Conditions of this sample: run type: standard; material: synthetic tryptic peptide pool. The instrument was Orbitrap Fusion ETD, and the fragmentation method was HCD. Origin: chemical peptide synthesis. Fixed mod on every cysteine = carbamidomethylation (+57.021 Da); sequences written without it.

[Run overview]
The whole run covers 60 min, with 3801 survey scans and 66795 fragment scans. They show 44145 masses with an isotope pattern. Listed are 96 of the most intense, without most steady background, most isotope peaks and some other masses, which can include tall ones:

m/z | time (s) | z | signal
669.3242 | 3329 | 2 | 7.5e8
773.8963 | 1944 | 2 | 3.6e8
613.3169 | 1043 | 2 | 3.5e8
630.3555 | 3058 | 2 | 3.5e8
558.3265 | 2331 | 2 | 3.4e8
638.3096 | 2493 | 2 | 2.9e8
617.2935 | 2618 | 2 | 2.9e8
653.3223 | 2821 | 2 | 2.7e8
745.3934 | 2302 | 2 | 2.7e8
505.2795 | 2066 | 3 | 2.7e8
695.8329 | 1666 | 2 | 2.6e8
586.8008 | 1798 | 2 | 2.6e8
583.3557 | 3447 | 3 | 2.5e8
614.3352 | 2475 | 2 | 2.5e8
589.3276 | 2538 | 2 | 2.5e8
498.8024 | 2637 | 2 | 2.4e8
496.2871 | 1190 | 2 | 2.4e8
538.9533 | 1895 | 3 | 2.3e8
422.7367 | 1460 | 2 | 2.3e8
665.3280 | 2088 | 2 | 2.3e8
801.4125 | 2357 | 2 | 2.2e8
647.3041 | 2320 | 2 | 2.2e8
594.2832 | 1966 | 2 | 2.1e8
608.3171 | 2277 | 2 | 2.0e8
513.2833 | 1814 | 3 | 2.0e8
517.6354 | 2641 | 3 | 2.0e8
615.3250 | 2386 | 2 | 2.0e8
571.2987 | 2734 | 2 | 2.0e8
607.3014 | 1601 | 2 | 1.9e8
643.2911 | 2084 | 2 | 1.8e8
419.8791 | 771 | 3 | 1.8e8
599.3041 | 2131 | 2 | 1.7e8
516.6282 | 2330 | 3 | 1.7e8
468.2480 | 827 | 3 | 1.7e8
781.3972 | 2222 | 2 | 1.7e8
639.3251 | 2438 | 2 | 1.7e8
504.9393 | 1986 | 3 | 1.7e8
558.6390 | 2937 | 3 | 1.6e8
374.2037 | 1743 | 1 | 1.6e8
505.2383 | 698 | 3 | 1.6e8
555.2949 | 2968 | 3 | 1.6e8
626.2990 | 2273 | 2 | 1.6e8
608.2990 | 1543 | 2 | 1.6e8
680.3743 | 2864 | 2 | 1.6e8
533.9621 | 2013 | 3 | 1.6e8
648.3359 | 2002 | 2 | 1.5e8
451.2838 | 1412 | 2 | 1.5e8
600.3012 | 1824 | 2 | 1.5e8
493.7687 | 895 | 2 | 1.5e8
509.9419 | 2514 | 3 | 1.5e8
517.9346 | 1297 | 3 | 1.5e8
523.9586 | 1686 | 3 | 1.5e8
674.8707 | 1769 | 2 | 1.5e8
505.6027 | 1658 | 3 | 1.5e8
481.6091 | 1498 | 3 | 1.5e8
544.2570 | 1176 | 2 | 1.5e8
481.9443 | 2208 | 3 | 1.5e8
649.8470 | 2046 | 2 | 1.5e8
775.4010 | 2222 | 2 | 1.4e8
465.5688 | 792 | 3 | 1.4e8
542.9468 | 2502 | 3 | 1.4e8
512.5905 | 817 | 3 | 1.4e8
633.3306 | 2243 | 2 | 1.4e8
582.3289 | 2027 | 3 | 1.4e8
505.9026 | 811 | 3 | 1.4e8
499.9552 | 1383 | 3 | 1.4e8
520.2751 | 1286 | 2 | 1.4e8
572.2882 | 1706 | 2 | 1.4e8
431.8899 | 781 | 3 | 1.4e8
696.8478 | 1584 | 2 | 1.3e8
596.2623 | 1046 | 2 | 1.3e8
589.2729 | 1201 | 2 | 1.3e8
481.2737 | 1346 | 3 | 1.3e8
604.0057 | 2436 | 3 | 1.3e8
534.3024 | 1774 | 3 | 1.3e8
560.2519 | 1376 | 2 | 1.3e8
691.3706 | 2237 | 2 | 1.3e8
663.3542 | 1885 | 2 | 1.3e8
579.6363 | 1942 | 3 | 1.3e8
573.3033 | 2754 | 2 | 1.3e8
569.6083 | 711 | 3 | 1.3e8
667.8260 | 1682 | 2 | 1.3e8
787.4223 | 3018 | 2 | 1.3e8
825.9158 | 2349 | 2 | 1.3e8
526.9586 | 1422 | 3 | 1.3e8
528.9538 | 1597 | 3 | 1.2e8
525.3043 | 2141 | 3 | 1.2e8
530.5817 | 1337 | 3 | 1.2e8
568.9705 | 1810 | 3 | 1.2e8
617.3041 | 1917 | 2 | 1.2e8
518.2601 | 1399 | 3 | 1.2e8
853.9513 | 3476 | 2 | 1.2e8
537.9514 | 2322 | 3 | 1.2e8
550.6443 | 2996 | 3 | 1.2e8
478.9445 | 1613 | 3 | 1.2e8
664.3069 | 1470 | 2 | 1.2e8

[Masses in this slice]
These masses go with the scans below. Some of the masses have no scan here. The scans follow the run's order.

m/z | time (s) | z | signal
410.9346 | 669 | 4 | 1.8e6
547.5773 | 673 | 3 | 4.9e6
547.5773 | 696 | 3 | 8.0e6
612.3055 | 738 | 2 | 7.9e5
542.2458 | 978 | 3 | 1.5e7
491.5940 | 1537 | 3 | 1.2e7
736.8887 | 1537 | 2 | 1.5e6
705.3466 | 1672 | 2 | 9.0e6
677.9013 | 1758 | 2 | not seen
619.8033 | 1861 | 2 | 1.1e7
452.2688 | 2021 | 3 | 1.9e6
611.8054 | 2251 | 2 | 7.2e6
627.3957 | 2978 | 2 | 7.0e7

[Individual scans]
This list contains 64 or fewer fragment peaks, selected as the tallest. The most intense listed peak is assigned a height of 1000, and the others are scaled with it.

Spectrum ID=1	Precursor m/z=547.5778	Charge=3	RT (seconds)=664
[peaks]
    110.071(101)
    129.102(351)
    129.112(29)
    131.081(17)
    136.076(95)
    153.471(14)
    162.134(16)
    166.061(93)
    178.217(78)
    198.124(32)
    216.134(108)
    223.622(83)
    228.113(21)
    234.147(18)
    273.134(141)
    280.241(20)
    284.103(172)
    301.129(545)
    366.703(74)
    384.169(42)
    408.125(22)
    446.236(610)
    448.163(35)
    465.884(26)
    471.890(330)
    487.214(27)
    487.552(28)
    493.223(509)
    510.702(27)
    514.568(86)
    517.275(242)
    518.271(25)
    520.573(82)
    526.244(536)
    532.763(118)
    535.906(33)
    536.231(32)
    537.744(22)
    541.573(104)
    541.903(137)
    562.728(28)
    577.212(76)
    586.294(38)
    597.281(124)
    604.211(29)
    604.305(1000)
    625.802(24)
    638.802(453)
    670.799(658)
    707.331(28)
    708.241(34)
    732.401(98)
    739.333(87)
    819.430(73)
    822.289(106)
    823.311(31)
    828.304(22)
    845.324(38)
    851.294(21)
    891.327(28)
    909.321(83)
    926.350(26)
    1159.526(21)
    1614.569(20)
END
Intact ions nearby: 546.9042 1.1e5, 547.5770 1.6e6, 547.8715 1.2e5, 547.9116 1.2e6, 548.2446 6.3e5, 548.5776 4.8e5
Candidate peptides:
1. YHM[Oxidation]EMNSKSAPSSR	0.99
Marked peaks: {"110.07": "immonium H", "129.11": "immonium R", "136.08": "immonium Y", "198.12": "int(SK-18)", "216.13": "int(SK)", "223.62": "y(4)(2+)", "273.13": "a(2)", "301.13": "b(2)", "366.70": "y(7)(2+)", "384.17": "b(3)-64", "408.13": "int(M[Oxidation]EM)", "446.24": "y(4)", "448.16": "b(3)", "493.22": "y(13)(3+)", "510.70": "b(8)-17(2+)", "517.28": "y(5)", "518.27": "y(5) iso1", "526.24": "precursor-64(3+)", "532.76": "y(10)(2+)", "541.57": "precursor-18(3+)", "541.90": "precursor-17(3+)", "562.73": "b(9)(2+)", "577.21": "b(4)", "586.29": "y(6)-18", "597.28": "y(11)(2+)", "604.31": "y(6)", "638.80": "y(12)-64(2+)", "670.80": "y(12)(2+)", "707.33": "y(13)-64(2+)", "708.24": "b(5)", "732.40": "y(7)", "739.33": "y(13)(2+)", "819.43": "y(8)", "822.29": "b(6)", "845.32": "b(7)-64", "909.32": "b(7)"}

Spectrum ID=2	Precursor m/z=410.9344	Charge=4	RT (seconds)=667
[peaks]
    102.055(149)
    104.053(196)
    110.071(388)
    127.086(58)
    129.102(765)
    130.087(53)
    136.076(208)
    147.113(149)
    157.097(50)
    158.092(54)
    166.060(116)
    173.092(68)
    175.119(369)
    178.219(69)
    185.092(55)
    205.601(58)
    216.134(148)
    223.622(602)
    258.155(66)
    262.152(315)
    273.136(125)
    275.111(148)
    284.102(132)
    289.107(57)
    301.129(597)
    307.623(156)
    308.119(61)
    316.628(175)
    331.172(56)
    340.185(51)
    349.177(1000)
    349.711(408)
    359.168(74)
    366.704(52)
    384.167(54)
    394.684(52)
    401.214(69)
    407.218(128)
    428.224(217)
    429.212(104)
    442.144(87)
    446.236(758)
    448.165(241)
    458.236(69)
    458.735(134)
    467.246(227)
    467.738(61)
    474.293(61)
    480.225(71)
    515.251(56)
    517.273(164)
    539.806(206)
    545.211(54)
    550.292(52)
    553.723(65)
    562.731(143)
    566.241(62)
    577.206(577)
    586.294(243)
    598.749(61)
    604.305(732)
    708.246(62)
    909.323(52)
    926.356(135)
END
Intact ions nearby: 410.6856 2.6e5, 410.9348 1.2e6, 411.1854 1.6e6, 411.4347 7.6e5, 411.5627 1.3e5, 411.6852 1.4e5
The same neutral mass as scan 1, at another charge and at about the same time. The peaks in common include scan 1's b(5), b(7), b(9)(2+), y(4), y(4)(2+), y(5), y(6) and y(7)(2+).
Candidate peptides:
1. YHM[Oxidation]EMNSKSAPSSR	0.95
Marked peaks: {"102.06": "immonium E", "104.05": "immonium M", "110.07": "immonium H", "136.08": "immonium Y", "157.10": "int(PS-28)", "158.09": "y(1)-17", "175.12": "y(1)", "185.09": "int(PS)", "216.13": "int(SK)", "223.62": "y(4)(2+)", "262.15": "y(2)", "273.14": "a(2)", "289.11": "b(4)(2+)", "301.13": "b(2)", "331.17": "y(3)-18", "366.70": "y(7)(2+)", "384.17": "b(3)-64", "401.21": "y(8)-18(2+)", "428.22": "y(4)-18", "429.21": "y(4)-17", "446.24": "y(4)", "448.17": "b(3)", "458.24": "y(9)-18(2+)", "467.25": "y(9)(2+)", "517.27": "y(5)", "553.72": "b(9)-18(2+)", "562.73": "b(9)(2+)", "577.21": "b(4)", "586.29": "y(6)-18", "604.31": "y(6)", "708.25": "b(5)", "909.32": "b(7)"}

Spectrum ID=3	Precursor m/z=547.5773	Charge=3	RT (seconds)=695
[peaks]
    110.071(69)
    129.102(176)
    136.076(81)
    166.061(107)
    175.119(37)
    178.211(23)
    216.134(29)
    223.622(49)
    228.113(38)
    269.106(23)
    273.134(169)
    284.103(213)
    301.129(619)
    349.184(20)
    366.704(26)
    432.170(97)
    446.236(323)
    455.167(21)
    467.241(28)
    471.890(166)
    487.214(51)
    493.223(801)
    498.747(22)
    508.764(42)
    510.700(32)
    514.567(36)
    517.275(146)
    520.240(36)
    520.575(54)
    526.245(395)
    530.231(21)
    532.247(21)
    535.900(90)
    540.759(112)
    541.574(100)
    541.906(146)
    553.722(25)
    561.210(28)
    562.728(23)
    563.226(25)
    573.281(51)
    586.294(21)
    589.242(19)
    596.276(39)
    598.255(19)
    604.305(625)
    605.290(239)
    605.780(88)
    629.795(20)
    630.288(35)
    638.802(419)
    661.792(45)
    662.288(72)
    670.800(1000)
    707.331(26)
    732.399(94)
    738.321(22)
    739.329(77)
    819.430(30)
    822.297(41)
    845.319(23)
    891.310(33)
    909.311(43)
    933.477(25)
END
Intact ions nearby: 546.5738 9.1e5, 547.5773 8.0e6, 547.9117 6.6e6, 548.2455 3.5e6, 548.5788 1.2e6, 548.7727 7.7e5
The same precursor as scan 1. A modification may sit on another residue here, which would move the fragments between the two sites. Recurring here: that scan's y(5), y(6), y(7), y(7)(2+), y(8), y(12)(2+), y(13)(2+) and y(13)(3+).
Candidate peptides:
1. YHMEM[Oxidation]NSKSAPSSR	0.99
Marked peaks: {"110.07": "immonium H", "136.08": "immonium Y", "175.12": "y(1)", "216.13": "int(SK)", "223.62": "y(4)(2+)", "269.11": "int(HM)", "273.13": "a(2)", "301.13": "b(2)", "349.18": "y(3)", "366.70": "y(7)(2+)", "432.17": "b(3)", "446.24": "y(4)", "455.17": "b(7)(2+)", "467.24": "y(9)(2+)", "493.22": "y(13)(3+)", "508.76": "y(10)-64(2+)", "510.70": "b(8)-17(2+)", "517.28": "y(5)", "526.25": "precursor-64(3+)", "532.25": "y(10)-17(2+)", "540.76": "y(10)(2+)", "541.57": "precursor-18(3+)", "541.91": "precursor-17(3+)", "553.72": "b(9)-18(2+)", "561.21": "b(4)", "562.73": "b(9)(2+)", "563.23": "b(9)(2+) iso1", "586.29": "y(6)-18", "589.24": "b(10)-18(2+)", "596.28": "y(11)-18(2+)", "604.31": "y(6)", "638.80": "y(12)-64(2+)", "661.79": "y(12)-18(2+)", "662.29": "y(12)-17(2+)", "670.80": "y(12)(2+)", "707.33": "y(13)-64(2+)", "732.40": "y(7)", "739.33": "y(13)(2+)", "819.43": "y(8)", "822.30": "b(6)", "845.32": "b(7)-64", "891.31": "b(7)-18", "933.48": "y(9)"}

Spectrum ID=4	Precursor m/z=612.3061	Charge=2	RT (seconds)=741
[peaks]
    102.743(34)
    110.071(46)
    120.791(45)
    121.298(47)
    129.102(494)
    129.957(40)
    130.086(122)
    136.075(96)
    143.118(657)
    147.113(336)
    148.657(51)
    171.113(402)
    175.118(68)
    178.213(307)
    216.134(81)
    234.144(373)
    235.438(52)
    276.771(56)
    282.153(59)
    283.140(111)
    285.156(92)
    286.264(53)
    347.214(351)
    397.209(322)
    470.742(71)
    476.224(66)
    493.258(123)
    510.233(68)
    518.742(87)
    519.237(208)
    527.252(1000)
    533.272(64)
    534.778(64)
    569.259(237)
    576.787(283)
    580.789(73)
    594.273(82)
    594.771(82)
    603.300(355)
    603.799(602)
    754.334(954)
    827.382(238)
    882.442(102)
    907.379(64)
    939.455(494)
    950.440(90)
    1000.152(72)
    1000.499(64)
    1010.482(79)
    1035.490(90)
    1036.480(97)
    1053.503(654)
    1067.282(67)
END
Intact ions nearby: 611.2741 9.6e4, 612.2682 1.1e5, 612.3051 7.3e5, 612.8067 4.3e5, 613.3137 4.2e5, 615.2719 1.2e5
Candidate peptides:
1. AVNGKGQGDYSK	0.99
Marked peaks: {"129.10": "y(1)-18", "130.09": "y(1)-17", "136.08": "immonium Y", "143.12": "a(2)", "147.11": "y(1)", "171.11": "b(2)", "216.13": "y(2)-18", "234.14": "y(2)", "285.16": "b(3)", "397.21": "y(3)", "518.74": "y(10)-17(2+)", "527.25": "y(10)(2+)", "569.26": "y(5)", "576.79": "y(11)(2+)", "603.30": "precursor-18(2+)", "603.80": "precursor-17(2+)", "754.33": "y(7)", "882.44": "y(8)", "939.46": "y(9)", "1035.49": "y(10)-18", "1036.48": "y(10)-17", "1053.50": "y(10)"}

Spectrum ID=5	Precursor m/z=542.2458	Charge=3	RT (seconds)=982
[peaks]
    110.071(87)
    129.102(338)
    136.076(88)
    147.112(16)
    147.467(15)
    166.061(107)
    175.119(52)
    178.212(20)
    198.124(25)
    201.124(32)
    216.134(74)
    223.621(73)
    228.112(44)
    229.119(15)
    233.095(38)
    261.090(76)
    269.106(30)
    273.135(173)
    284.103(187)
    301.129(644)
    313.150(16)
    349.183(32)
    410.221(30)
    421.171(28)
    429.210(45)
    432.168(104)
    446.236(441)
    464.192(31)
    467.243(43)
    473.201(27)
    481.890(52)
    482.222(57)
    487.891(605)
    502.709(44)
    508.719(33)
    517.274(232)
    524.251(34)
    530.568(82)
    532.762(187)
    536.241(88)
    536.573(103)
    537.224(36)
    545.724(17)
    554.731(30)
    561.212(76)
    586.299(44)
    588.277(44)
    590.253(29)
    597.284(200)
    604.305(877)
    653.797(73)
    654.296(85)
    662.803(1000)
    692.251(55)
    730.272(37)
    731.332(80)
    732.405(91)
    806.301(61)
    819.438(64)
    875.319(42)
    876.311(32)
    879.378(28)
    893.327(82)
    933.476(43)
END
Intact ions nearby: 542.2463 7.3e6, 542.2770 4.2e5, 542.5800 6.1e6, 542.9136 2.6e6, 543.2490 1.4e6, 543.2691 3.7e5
Compared with scan 2, this peptide measures about 15.99 Da lighter. Recurring here: that scan's b(2), y(1), y(4), y(4)(2+), y(5), y(6) and y(9)(2+). Moved by the same mass, divided by the ion's charge: that scan's b(3) to 432.17, b(4) to 561.21, b(5) to 692.25, b(7) to 893.33, b(9)(2+) to 554.73.
Candidate peptides:
1. YHMEMNSKSAPSSR	0.99
Marked peaks: {"110.07": "immonium H", "136.08": "immonium Y", "175.12": "y(1)", "198.12": "int(SK-18)", "216.13": "int(SK)", "223.62": "y(4)(2+)", "233.10": "int(ME-28)", "261.09": "int(ME)", "269.11": "int(HM)", "273.14": "a(2)", "301.13": "b(2)", "349.18": "y(3)", "410.22": "y(8)(2+)", "429.21": "y(4)-17", "432.17": "b(3)", "446.24": "y(4)", "467.24": "y(9)(2+)", "487.89": "y(13)(3+)", "517.27": "y(5)", "524.25": "y(10)-17(2+)", "532.76": "y(10)(2+)", "536.24": "precursor-18(3+)", "536.57": "precursor-17(3+)", "545.72": "b(9)-18(2+)", "554.73": "b(9)(2+)", "561.21": "b(4)", "586.30": "y(6)-18", "588.28": "y(11)-18(2+)", "590.25": "b(10)(2+)", "597.28": "y(11)(2+)", "604.31": "y(6)", "653.80": "y(12)-18(2+)", "654.30": "y(12)-17(2+)", "662.80": "y(12)(2+)", "692.25": "b(5)", "731.33": "y(13)(2+)", "732.41": "y(7)", "806.30": "b(6)", "819.44": "y(8)", "875.32": "b(7)-18", "876.31": "b(7)-18 iso1", "893.33": "b(7)", "933.48": "y(9)"}

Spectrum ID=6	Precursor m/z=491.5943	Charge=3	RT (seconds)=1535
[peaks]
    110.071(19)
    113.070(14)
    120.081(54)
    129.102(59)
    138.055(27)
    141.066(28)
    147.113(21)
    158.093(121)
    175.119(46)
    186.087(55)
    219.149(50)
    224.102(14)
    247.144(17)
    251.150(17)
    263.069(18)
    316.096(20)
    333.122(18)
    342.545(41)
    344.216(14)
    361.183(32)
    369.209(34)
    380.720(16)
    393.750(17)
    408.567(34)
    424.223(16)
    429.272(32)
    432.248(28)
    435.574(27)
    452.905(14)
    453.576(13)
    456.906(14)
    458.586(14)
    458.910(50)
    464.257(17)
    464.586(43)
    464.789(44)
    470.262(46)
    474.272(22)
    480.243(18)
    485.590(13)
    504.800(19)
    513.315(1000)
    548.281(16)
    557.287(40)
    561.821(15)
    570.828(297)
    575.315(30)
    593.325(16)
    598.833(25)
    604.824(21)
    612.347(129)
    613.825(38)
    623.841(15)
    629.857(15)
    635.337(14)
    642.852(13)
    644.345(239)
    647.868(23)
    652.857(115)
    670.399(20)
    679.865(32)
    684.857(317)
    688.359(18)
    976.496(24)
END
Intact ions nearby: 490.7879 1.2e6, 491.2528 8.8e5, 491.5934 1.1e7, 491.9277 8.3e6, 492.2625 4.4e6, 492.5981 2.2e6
Candidate peptides:
1. NAM[Oxidation]DPAAVGSRVLR	0.99
Marked peaks: {"158.09": "a(2)", "175.12": "y(1)", "186.09": "b(2)", "263.07": "int(M[Oxidation]D)", "316.10": "b(3)-17", "333.12": "b(3)", "344.22": "y(6)(2+)", "393.75": "y(7)(2+)", "429.27": "y(8)(2+)", "453.58": "y(13)(3+)", "464.79": "y(9)(2+)", "470.26": "precursor-64(3+)", "485.59": "precursor-18(3+)", "504.80": "y(10)-17(2+)", "513.32": "y(10)(2+)", "561.82": "y(11)-18(2+)", "570.83": "y(11)(2+)", "612.35": "y(12)-64(2+)", "635.34": "y(12)-18(2+)", "644.35": "y(12)(2+)", "647.87": "y(13)-64(2+)", "670.40": "y(6)-17", "679.87": "y(13)(2+)"}

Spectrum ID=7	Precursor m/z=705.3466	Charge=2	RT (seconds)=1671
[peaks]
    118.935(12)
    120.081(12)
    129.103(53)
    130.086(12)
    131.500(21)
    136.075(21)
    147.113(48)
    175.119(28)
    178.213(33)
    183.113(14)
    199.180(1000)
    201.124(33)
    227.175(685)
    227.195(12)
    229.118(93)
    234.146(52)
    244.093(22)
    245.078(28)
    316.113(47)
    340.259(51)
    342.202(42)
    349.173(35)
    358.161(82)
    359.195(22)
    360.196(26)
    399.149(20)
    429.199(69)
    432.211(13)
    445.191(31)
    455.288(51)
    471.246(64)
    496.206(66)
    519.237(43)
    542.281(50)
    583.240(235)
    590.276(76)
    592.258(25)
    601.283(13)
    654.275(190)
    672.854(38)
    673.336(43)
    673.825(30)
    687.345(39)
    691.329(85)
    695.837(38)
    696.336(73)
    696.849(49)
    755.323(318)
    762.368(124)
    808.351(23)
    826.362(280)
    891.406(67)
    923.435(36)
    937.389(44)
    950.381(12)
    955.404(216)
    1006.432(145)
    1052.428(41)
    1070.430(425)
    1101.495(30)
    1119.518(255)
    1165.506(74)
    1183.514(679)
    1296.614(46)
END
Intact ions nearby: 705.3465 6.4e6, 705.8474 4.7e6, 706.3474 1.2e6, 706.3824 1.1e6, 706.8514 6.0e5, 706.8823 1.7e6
Candidate peptides:
1. ILLDEATASM[Oxidation]DSK	0.99
Marked peaks: {"129.10": "y(1)-18", "130.09": "y(1)-17", "147.11": "y(1)", "199.18": "a(2)", "201.12": "int(LD-28)", "227.18": "b(2)", "229.12": "int(LD)", "234.15": "y(2)", "245.08": "int(DE)", "316.11": "int(DEA)", "340.26": "b(3)", "342.20": "int(LLD)", "349.17": "y(3)", "358.16": "int(LDE)", "429.20": "int(LDEA)", "432.21": "y(4)-64", "455.29": "b(4)", "471.25": "int(LLDE)", "496.21": "y(4)", "519.24": "y(5)-64", "583.24": "y(5)", "590.28": "y(6)-64", "592.26": "y(11)(2+)", "654.28": "y(6)", "673.34": "precursor-64(2+)", "691.33": "y(7)-64", "696.34": "precursor-18(2+)", "696.85": "precursor-18(2+) iso1", "755.32": "y(7)", "762.37": "y(8)-64", "808.35": "y(8)-18", "826.36": "y(8)", "891.41": "y(9)-64", "937.39": "y(9)-18", "955.40": "y(9)", "1006.43": "y(10)-64", "1052.43": "y(10)-18", "1070.43": "y(10)", "1119.52": "y(11)-64", "1165.51": "y(11)-18", "1183.51": "y(11)"}

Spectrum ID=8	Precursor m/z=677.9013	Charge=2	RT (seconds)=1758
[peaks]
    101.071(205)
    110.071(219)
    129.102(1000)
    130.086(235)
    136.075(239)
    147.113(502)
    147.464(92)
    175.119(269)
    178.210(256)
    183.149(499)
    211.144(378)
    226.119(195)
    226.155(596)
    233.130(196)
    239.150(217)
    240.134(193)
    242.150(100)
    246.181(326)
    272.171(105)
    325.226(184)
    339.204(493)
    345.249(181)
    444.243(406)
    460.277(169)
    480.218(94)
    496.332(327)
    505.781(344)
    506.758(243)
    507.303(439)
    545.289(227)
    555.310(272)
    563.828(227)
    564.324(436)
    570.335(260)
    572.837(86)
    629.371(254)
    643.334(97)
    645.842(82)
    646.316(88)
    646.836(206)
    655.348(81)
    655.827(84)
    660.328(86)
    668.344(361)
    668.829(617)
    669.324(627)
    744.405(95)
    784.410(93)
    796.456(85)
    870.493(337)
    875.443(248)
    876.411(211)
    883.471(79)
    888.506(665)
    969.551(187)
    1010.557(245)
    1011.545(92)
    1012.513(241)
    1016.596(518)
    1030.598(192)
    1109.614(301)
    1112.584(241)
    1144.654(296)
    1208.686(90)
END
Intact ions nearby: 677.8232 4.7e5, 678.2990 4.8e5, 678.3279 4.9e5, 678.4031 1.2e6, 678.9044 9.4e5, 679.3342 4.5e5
Candidate peptides:
1. PLQKSEIVDVVK	0.99
Marked peaks: {"101.07": "immonium Q", "129.10": "y(1)-18", "130.09": "y(1)-17", "147.11": "y(1)", "183.15": "a(2)", "211.14": "b(2)", "242.15": "int(LQ)", "246.18": "y(2)", "339.20": "b(3)", "345.25": "y(3)", "460.28": "y(4)", "505.78": "b(9)(2+)", "555.31": "b(10)(2+)", "563.83": "y(10)-18(2+)", "564.32": "y(10)-17(2+)", "572.84": "y(10)(2+)", "629.37": "y(11)(2+)", "796.46": "b(7)", "870.49": "y(8)-18", "888.51": "y(8)", "1010.56": "b(9)", "1011.55": "b(9) iso1", "1016.60": "y(9)", "1109.61": "b(10)", "1144.65": "y(10)", "1208.69": "b(11)"}

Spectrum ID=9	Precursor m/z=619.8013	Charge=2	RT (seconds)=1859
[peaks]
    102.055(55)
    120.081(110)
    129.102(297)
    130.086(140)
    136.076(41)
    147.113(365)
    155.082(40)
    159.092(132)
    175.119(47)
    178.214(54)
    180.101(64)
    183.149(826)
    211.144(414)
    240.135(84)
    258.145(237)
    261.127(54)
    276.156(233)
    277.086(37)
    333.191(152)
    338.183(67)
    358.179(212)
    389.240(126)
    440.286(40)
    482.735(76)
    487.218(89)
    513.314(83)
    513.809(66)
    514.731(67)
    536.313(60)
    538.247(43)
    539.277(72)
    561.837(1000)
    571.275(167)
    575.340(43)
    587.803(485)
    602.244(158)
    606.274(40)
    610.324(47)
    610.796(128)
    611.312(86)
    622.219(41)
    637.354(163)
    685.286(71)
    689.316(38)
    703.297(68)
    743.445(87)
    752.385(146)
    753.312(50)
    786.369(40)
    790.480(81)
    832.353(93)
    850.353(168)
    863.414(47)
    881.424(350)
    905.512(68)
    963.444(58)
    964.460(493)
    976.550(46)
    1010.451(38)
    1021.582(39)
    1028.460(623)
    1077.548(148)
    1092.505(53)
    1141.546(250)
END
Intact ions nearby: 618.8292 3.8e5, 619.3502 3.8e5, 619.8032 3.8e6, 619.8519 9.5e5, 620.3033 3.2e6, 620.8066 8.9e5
Candidate peptides:
1. PLM[Oxidation]EDTFIEK	0.99
Marked peaks: {"102.06": "immonium E", "120.08": "immonium F", "129.10": "y(1)-18", "130.09": "y(1)-17", "147.11": "y(1)", "183.15": "a(2)", "211.14": "b(2)", "258.15": "y(2)-18", "261.13": "int(LM[Oxidation])", "276.16": "y(2)", "277.09": "int(M[Oxidation]E)", "358.18": "b(3)", "389.24": "y(3)", "482.74": "y(8)-64(2+)", "487.22": "b(4)", "514.73": "y(8)(2+)", "536.31": "y(4)", "538.25": "b(5)-64", "539.28": "y(9)-64(2+)", "571.28": "y(9)(2+)", "587.80": "precursor-64(2+)", "602.24": "b(5)", "610.80": "precursor-18(2+)", "637.35": "y(5)", "685.29": "b(6)-18", "703.30": "b(6)", "752.39": "y(6)", "786.37": "b(7)-64", "832.35": "b(7)-18", "850.35": "b(7)", "863.41": "y(7)-18", "881.42": "y(7)", "963.44": "b(8)", "964.46": "y(8)-64", "1010.45": "y(8)-18", "1028.46": "y(8)", "1077.55": "y(9)-64", "1092.51": "b(9)", "1141.55": "y(9)"}

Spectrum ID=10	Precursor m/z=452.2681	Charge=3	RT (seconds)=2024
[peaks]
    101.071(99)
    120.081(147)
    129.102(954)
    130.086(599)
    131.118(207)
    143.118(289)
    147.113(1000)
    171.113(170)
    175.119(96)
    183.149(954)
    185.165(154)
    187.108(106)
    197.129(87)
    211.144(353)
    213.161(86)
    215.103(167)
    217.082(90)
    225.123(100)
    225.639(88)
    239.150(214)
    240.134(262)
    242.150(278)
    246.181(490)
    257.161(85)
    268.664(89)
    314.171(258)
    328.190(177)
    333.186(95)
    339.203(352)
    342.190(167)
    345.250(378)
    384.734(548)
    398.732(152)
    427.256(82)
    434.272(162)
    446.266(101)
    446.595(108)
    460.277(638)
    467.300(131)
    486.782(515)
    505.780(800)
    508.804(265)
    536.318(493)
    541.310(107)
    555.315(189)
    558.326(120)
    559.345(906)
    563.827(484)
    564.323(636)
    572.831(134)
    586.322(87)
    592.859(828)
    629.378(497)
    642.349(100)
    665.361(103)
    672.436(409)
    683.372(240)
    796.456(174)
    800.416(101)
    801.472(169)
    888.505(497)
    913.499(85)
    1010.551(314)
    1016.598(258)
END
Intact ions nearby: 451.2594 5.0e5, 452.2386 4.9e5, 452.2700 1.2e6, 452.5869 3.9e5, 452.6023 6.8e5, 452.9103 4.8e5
The same neutral mass as scan 8, at another charge, but 4 min later. The peaks in common include that scan's y(1), y(2), y(3), y(4), y(8), y(9), y(10)(2+) and y(11)(2+).
Candidate peptides:
1. PLQKSEIVDVVK	0.99
Marked peaks: {"101.07": "immonium Q", "129.10": "y(1)-18", "130.09": "y(1)-17", "147.11": "y(1)", "183.15": "a(2)", "185.17": "int(IV-28)", "187.11": "int(VD-28)", "211.14": "b(2)", "213.16": "int(IV)", "215.10": "int(VD)", "217.08": "int(SE)", "225.64": "b(4)-17(2+)", "242.15": "int(LQ)", "246.18": "y(2)", "257.16": "int(QK)", "268.66": "b(5)-18(2+)", "314.17": "int(VDV)", "328.19": "int(IVD)", "333.19": "b(6)-18(2+)", "339.20": "b(3)", "342.19": "b(6)(2+)", "345.25": "y(3)", "398.73": "b(7)(2+)", "427.26": "int(IVDV)", "446.27": "precursor-18(3+)", "446.60": "precursor-17(3+)", "460.28": "y(4)", "467.30": "b(4)", "505.78": "b(9)(2+)", "508.80": "y(9)(2+)", "536.32": "b(5)-18", "555.32": "b(10)(2+)", "559.35": "y(5)", "563.83": "y(10)-18(2+)", "564.32": "y(10)-17(2+)", "572.83": "y(10)(2+)", "629.38": "y(11)(2+)", "665.36": "b(6)-18", "672.44": "y(6)", "683.37": "b(6)", "796.46": "b(7)", "801.47": "y(7)", "888.51": "y(8)", "1010.55": "b(9)", "1016.60": "y(9)"}

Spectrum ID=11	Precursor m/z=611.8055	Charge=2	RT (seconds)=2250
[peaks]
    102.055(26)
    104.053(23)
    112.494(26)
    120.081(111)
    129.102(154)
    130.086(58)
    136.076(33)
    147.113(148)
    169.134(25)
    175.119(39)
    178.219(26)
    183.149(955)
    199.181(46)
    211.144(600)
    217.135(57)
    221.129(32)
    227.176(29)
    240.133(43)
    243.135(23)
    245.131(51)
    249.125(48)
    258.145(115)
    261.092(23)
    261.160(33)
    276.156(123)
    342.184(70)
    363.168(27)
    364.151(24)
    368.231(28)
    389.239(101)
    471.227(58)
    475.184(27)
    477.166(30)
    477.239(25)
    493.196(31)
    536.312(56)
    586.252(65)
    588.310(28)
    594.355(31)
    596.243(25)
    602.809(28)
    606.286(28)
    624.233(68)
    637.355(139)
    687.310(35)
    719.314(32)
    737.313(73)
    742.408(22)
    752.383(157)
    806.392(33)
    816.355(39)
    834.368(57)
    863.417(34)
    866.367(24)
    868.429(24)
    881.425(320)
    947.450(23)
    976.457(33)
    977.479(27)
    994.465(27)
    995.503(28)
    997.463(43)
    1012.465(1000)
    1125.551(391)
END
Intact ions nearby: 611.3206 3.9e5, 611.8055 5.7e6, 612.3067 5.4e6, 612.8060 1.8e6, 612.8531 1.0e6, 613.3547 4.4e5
Against scan 9, the neutral mass is about 15.99 Da lighter. Recurring here: that scan's b(2), y(1), y(2), y(3), y(4), y(5), y(6) and y(7). Moved by the same mass: that scan's b(3) to 342.18, b(4) to 471.23, b(5) to 586.25, b(7) to 834.37, b(8) to 947.45.
Candidate peptides:
1. PLMEDTFIEK	0.99
Marked peaks: {"102.06": "immonium E", "104.05": "immonium M", "120.08": "immonium F", "129.10": "y(1)-18", "130.09": "y(1)-17", "147.11": "y(1)", "183.15": "a(2)", "211.14": "b(2)", "217.14": "int(LM-28)", "221.13": "int(TF-28)", "243.14": "int(IE)", "245.13": "int(LM)", "249.13": "int(TF)", "258.15": "y(2)-18", "261.09": "int(ME)", "261.16": "int(FI)", "276.16": "y(2)", "342.18": "b(3)", "364.15": "int(DTF)", "389.24": "y(3)", "471.23": "b(4)", "477.17": "int(MEDT)", "477.24": "int(DTFI)", "493.20": "int(EDTF)", "536.31": "y(4)", "586.25": "b(5)", "637.36": "y(5)", "752.38": "y(6)", "816.36": "b(7)-18", "834.37": "b(7)", "863.42": "y(7)-18", "881.43": "y(7)", "947.45": "b(8)", "1012.47": "y(8)", "1125.55": "y(9)"}

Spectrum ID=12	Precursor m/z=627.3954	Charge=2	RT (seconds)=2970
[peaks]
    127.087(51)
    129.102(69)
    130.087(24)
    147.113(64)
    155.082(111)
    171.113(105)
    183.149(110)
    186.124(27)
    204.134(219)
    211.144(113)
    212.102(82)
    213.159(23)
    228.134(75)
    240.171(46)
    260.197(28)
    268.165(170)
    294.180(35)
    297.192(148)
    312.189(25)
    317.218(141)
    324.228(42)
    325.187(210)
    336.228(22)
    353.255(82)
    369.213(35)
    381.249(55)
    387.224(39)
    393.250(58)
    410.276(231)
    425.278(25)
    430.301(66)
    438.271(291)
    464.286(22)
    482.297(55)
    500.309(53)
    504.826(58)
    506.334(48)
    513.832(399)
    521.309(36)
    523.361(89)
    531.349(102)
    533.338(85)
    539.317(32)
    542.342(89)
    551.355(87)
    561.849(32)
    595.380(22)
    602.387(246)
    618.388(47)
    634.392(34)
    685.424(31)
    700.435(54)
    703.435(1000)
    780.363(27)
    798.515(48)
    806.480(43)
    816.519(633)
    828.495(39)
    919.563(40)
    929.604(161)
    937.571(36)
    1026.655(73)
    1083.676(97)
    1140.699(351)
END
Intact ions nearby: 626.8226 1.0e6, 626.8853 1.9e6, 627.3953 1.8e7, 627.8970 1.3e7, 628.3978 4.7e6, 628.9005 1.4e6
Candidate peptides:
1. IGGPLLTATLLGK	0.99
Marked peaks: {"127.09": "int(GP-28)", "129.10": "y(1)-18", "130.09": "y(1)-17", "147.11": "y(1)", "155.08": "int(GP)", "171.11": "b(2)", "183.15": "int(PL-28)", "186.12": "y(2)-18", "204.13": "y(2)", "211.14": "int(PL)", "212.10": "int(GGP)", "228.13": "b(3)", "268.17": "int(GPL)", "297.19": "a(4)", "317.22": "y(3)", "324.23": "int(PLL)", "325.19": "b(4)", "381.25": "int(GPLL)", "387.22": "int(LTAT)", "410.28": "a(5)", "425.28": "int(PLLT)", "430.30": "y(4)", "438.27": "b(5)", "504.83": "y(10)-18(2+)", "513.83": "y(10)(2+)", "523.36": "a(6)", "531.35": "y(5)", "542.34": "y(11)(2+)", "551.36": "b(6)", "561.85": "y(12)-18(2+)", "602.39": "y(6)", "618.39": "precursor-18(2+)", "634.39": "b(7)-18", "685.42": "y(7)-18", "703.44": "y(7)", "798.52": "y(8)-18", "806.48": "b(9)-18", "816.52": "y(8)", "919.56": "b(10)-18", "929.60": "y(9)", "937.57": "b(10)", "1026.66": "y(10)", "1083.68": "y(11)", "1140.70": "y(12)"}

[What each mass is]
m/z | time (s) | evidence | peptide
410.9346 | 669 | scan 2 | YHM[Oxidation]EMNSKSAPSSR
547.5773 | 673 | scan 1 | YHM[Oxidation]EMNSKSAPSSR
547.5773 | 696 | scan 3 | YHMEM[Oxidation]NSKSAPSSR
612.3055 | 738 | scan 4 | AVNGKGQGDYSK
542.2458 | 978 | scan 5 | YHMEMNSKSAPSSR
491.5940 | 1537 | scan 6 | NAM[Oxidation]DPAAVGSRVLR
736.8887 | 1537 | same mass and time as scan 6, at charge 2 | NAM[Oxidation]DPAAVGSRVLR
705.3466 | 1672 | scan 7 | ILLDEATASM[Oxidation]DSK
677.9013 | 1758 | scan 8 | PLQKSEIVDVVK
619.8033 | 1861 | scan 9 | PLM[Oxidation]EDTFIEK
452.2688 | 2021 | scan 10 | PLQKSEIVDVVK
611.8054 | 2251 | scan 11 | PLMEDTFIEK
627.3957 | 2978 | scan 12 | IGGPLLTATLLGK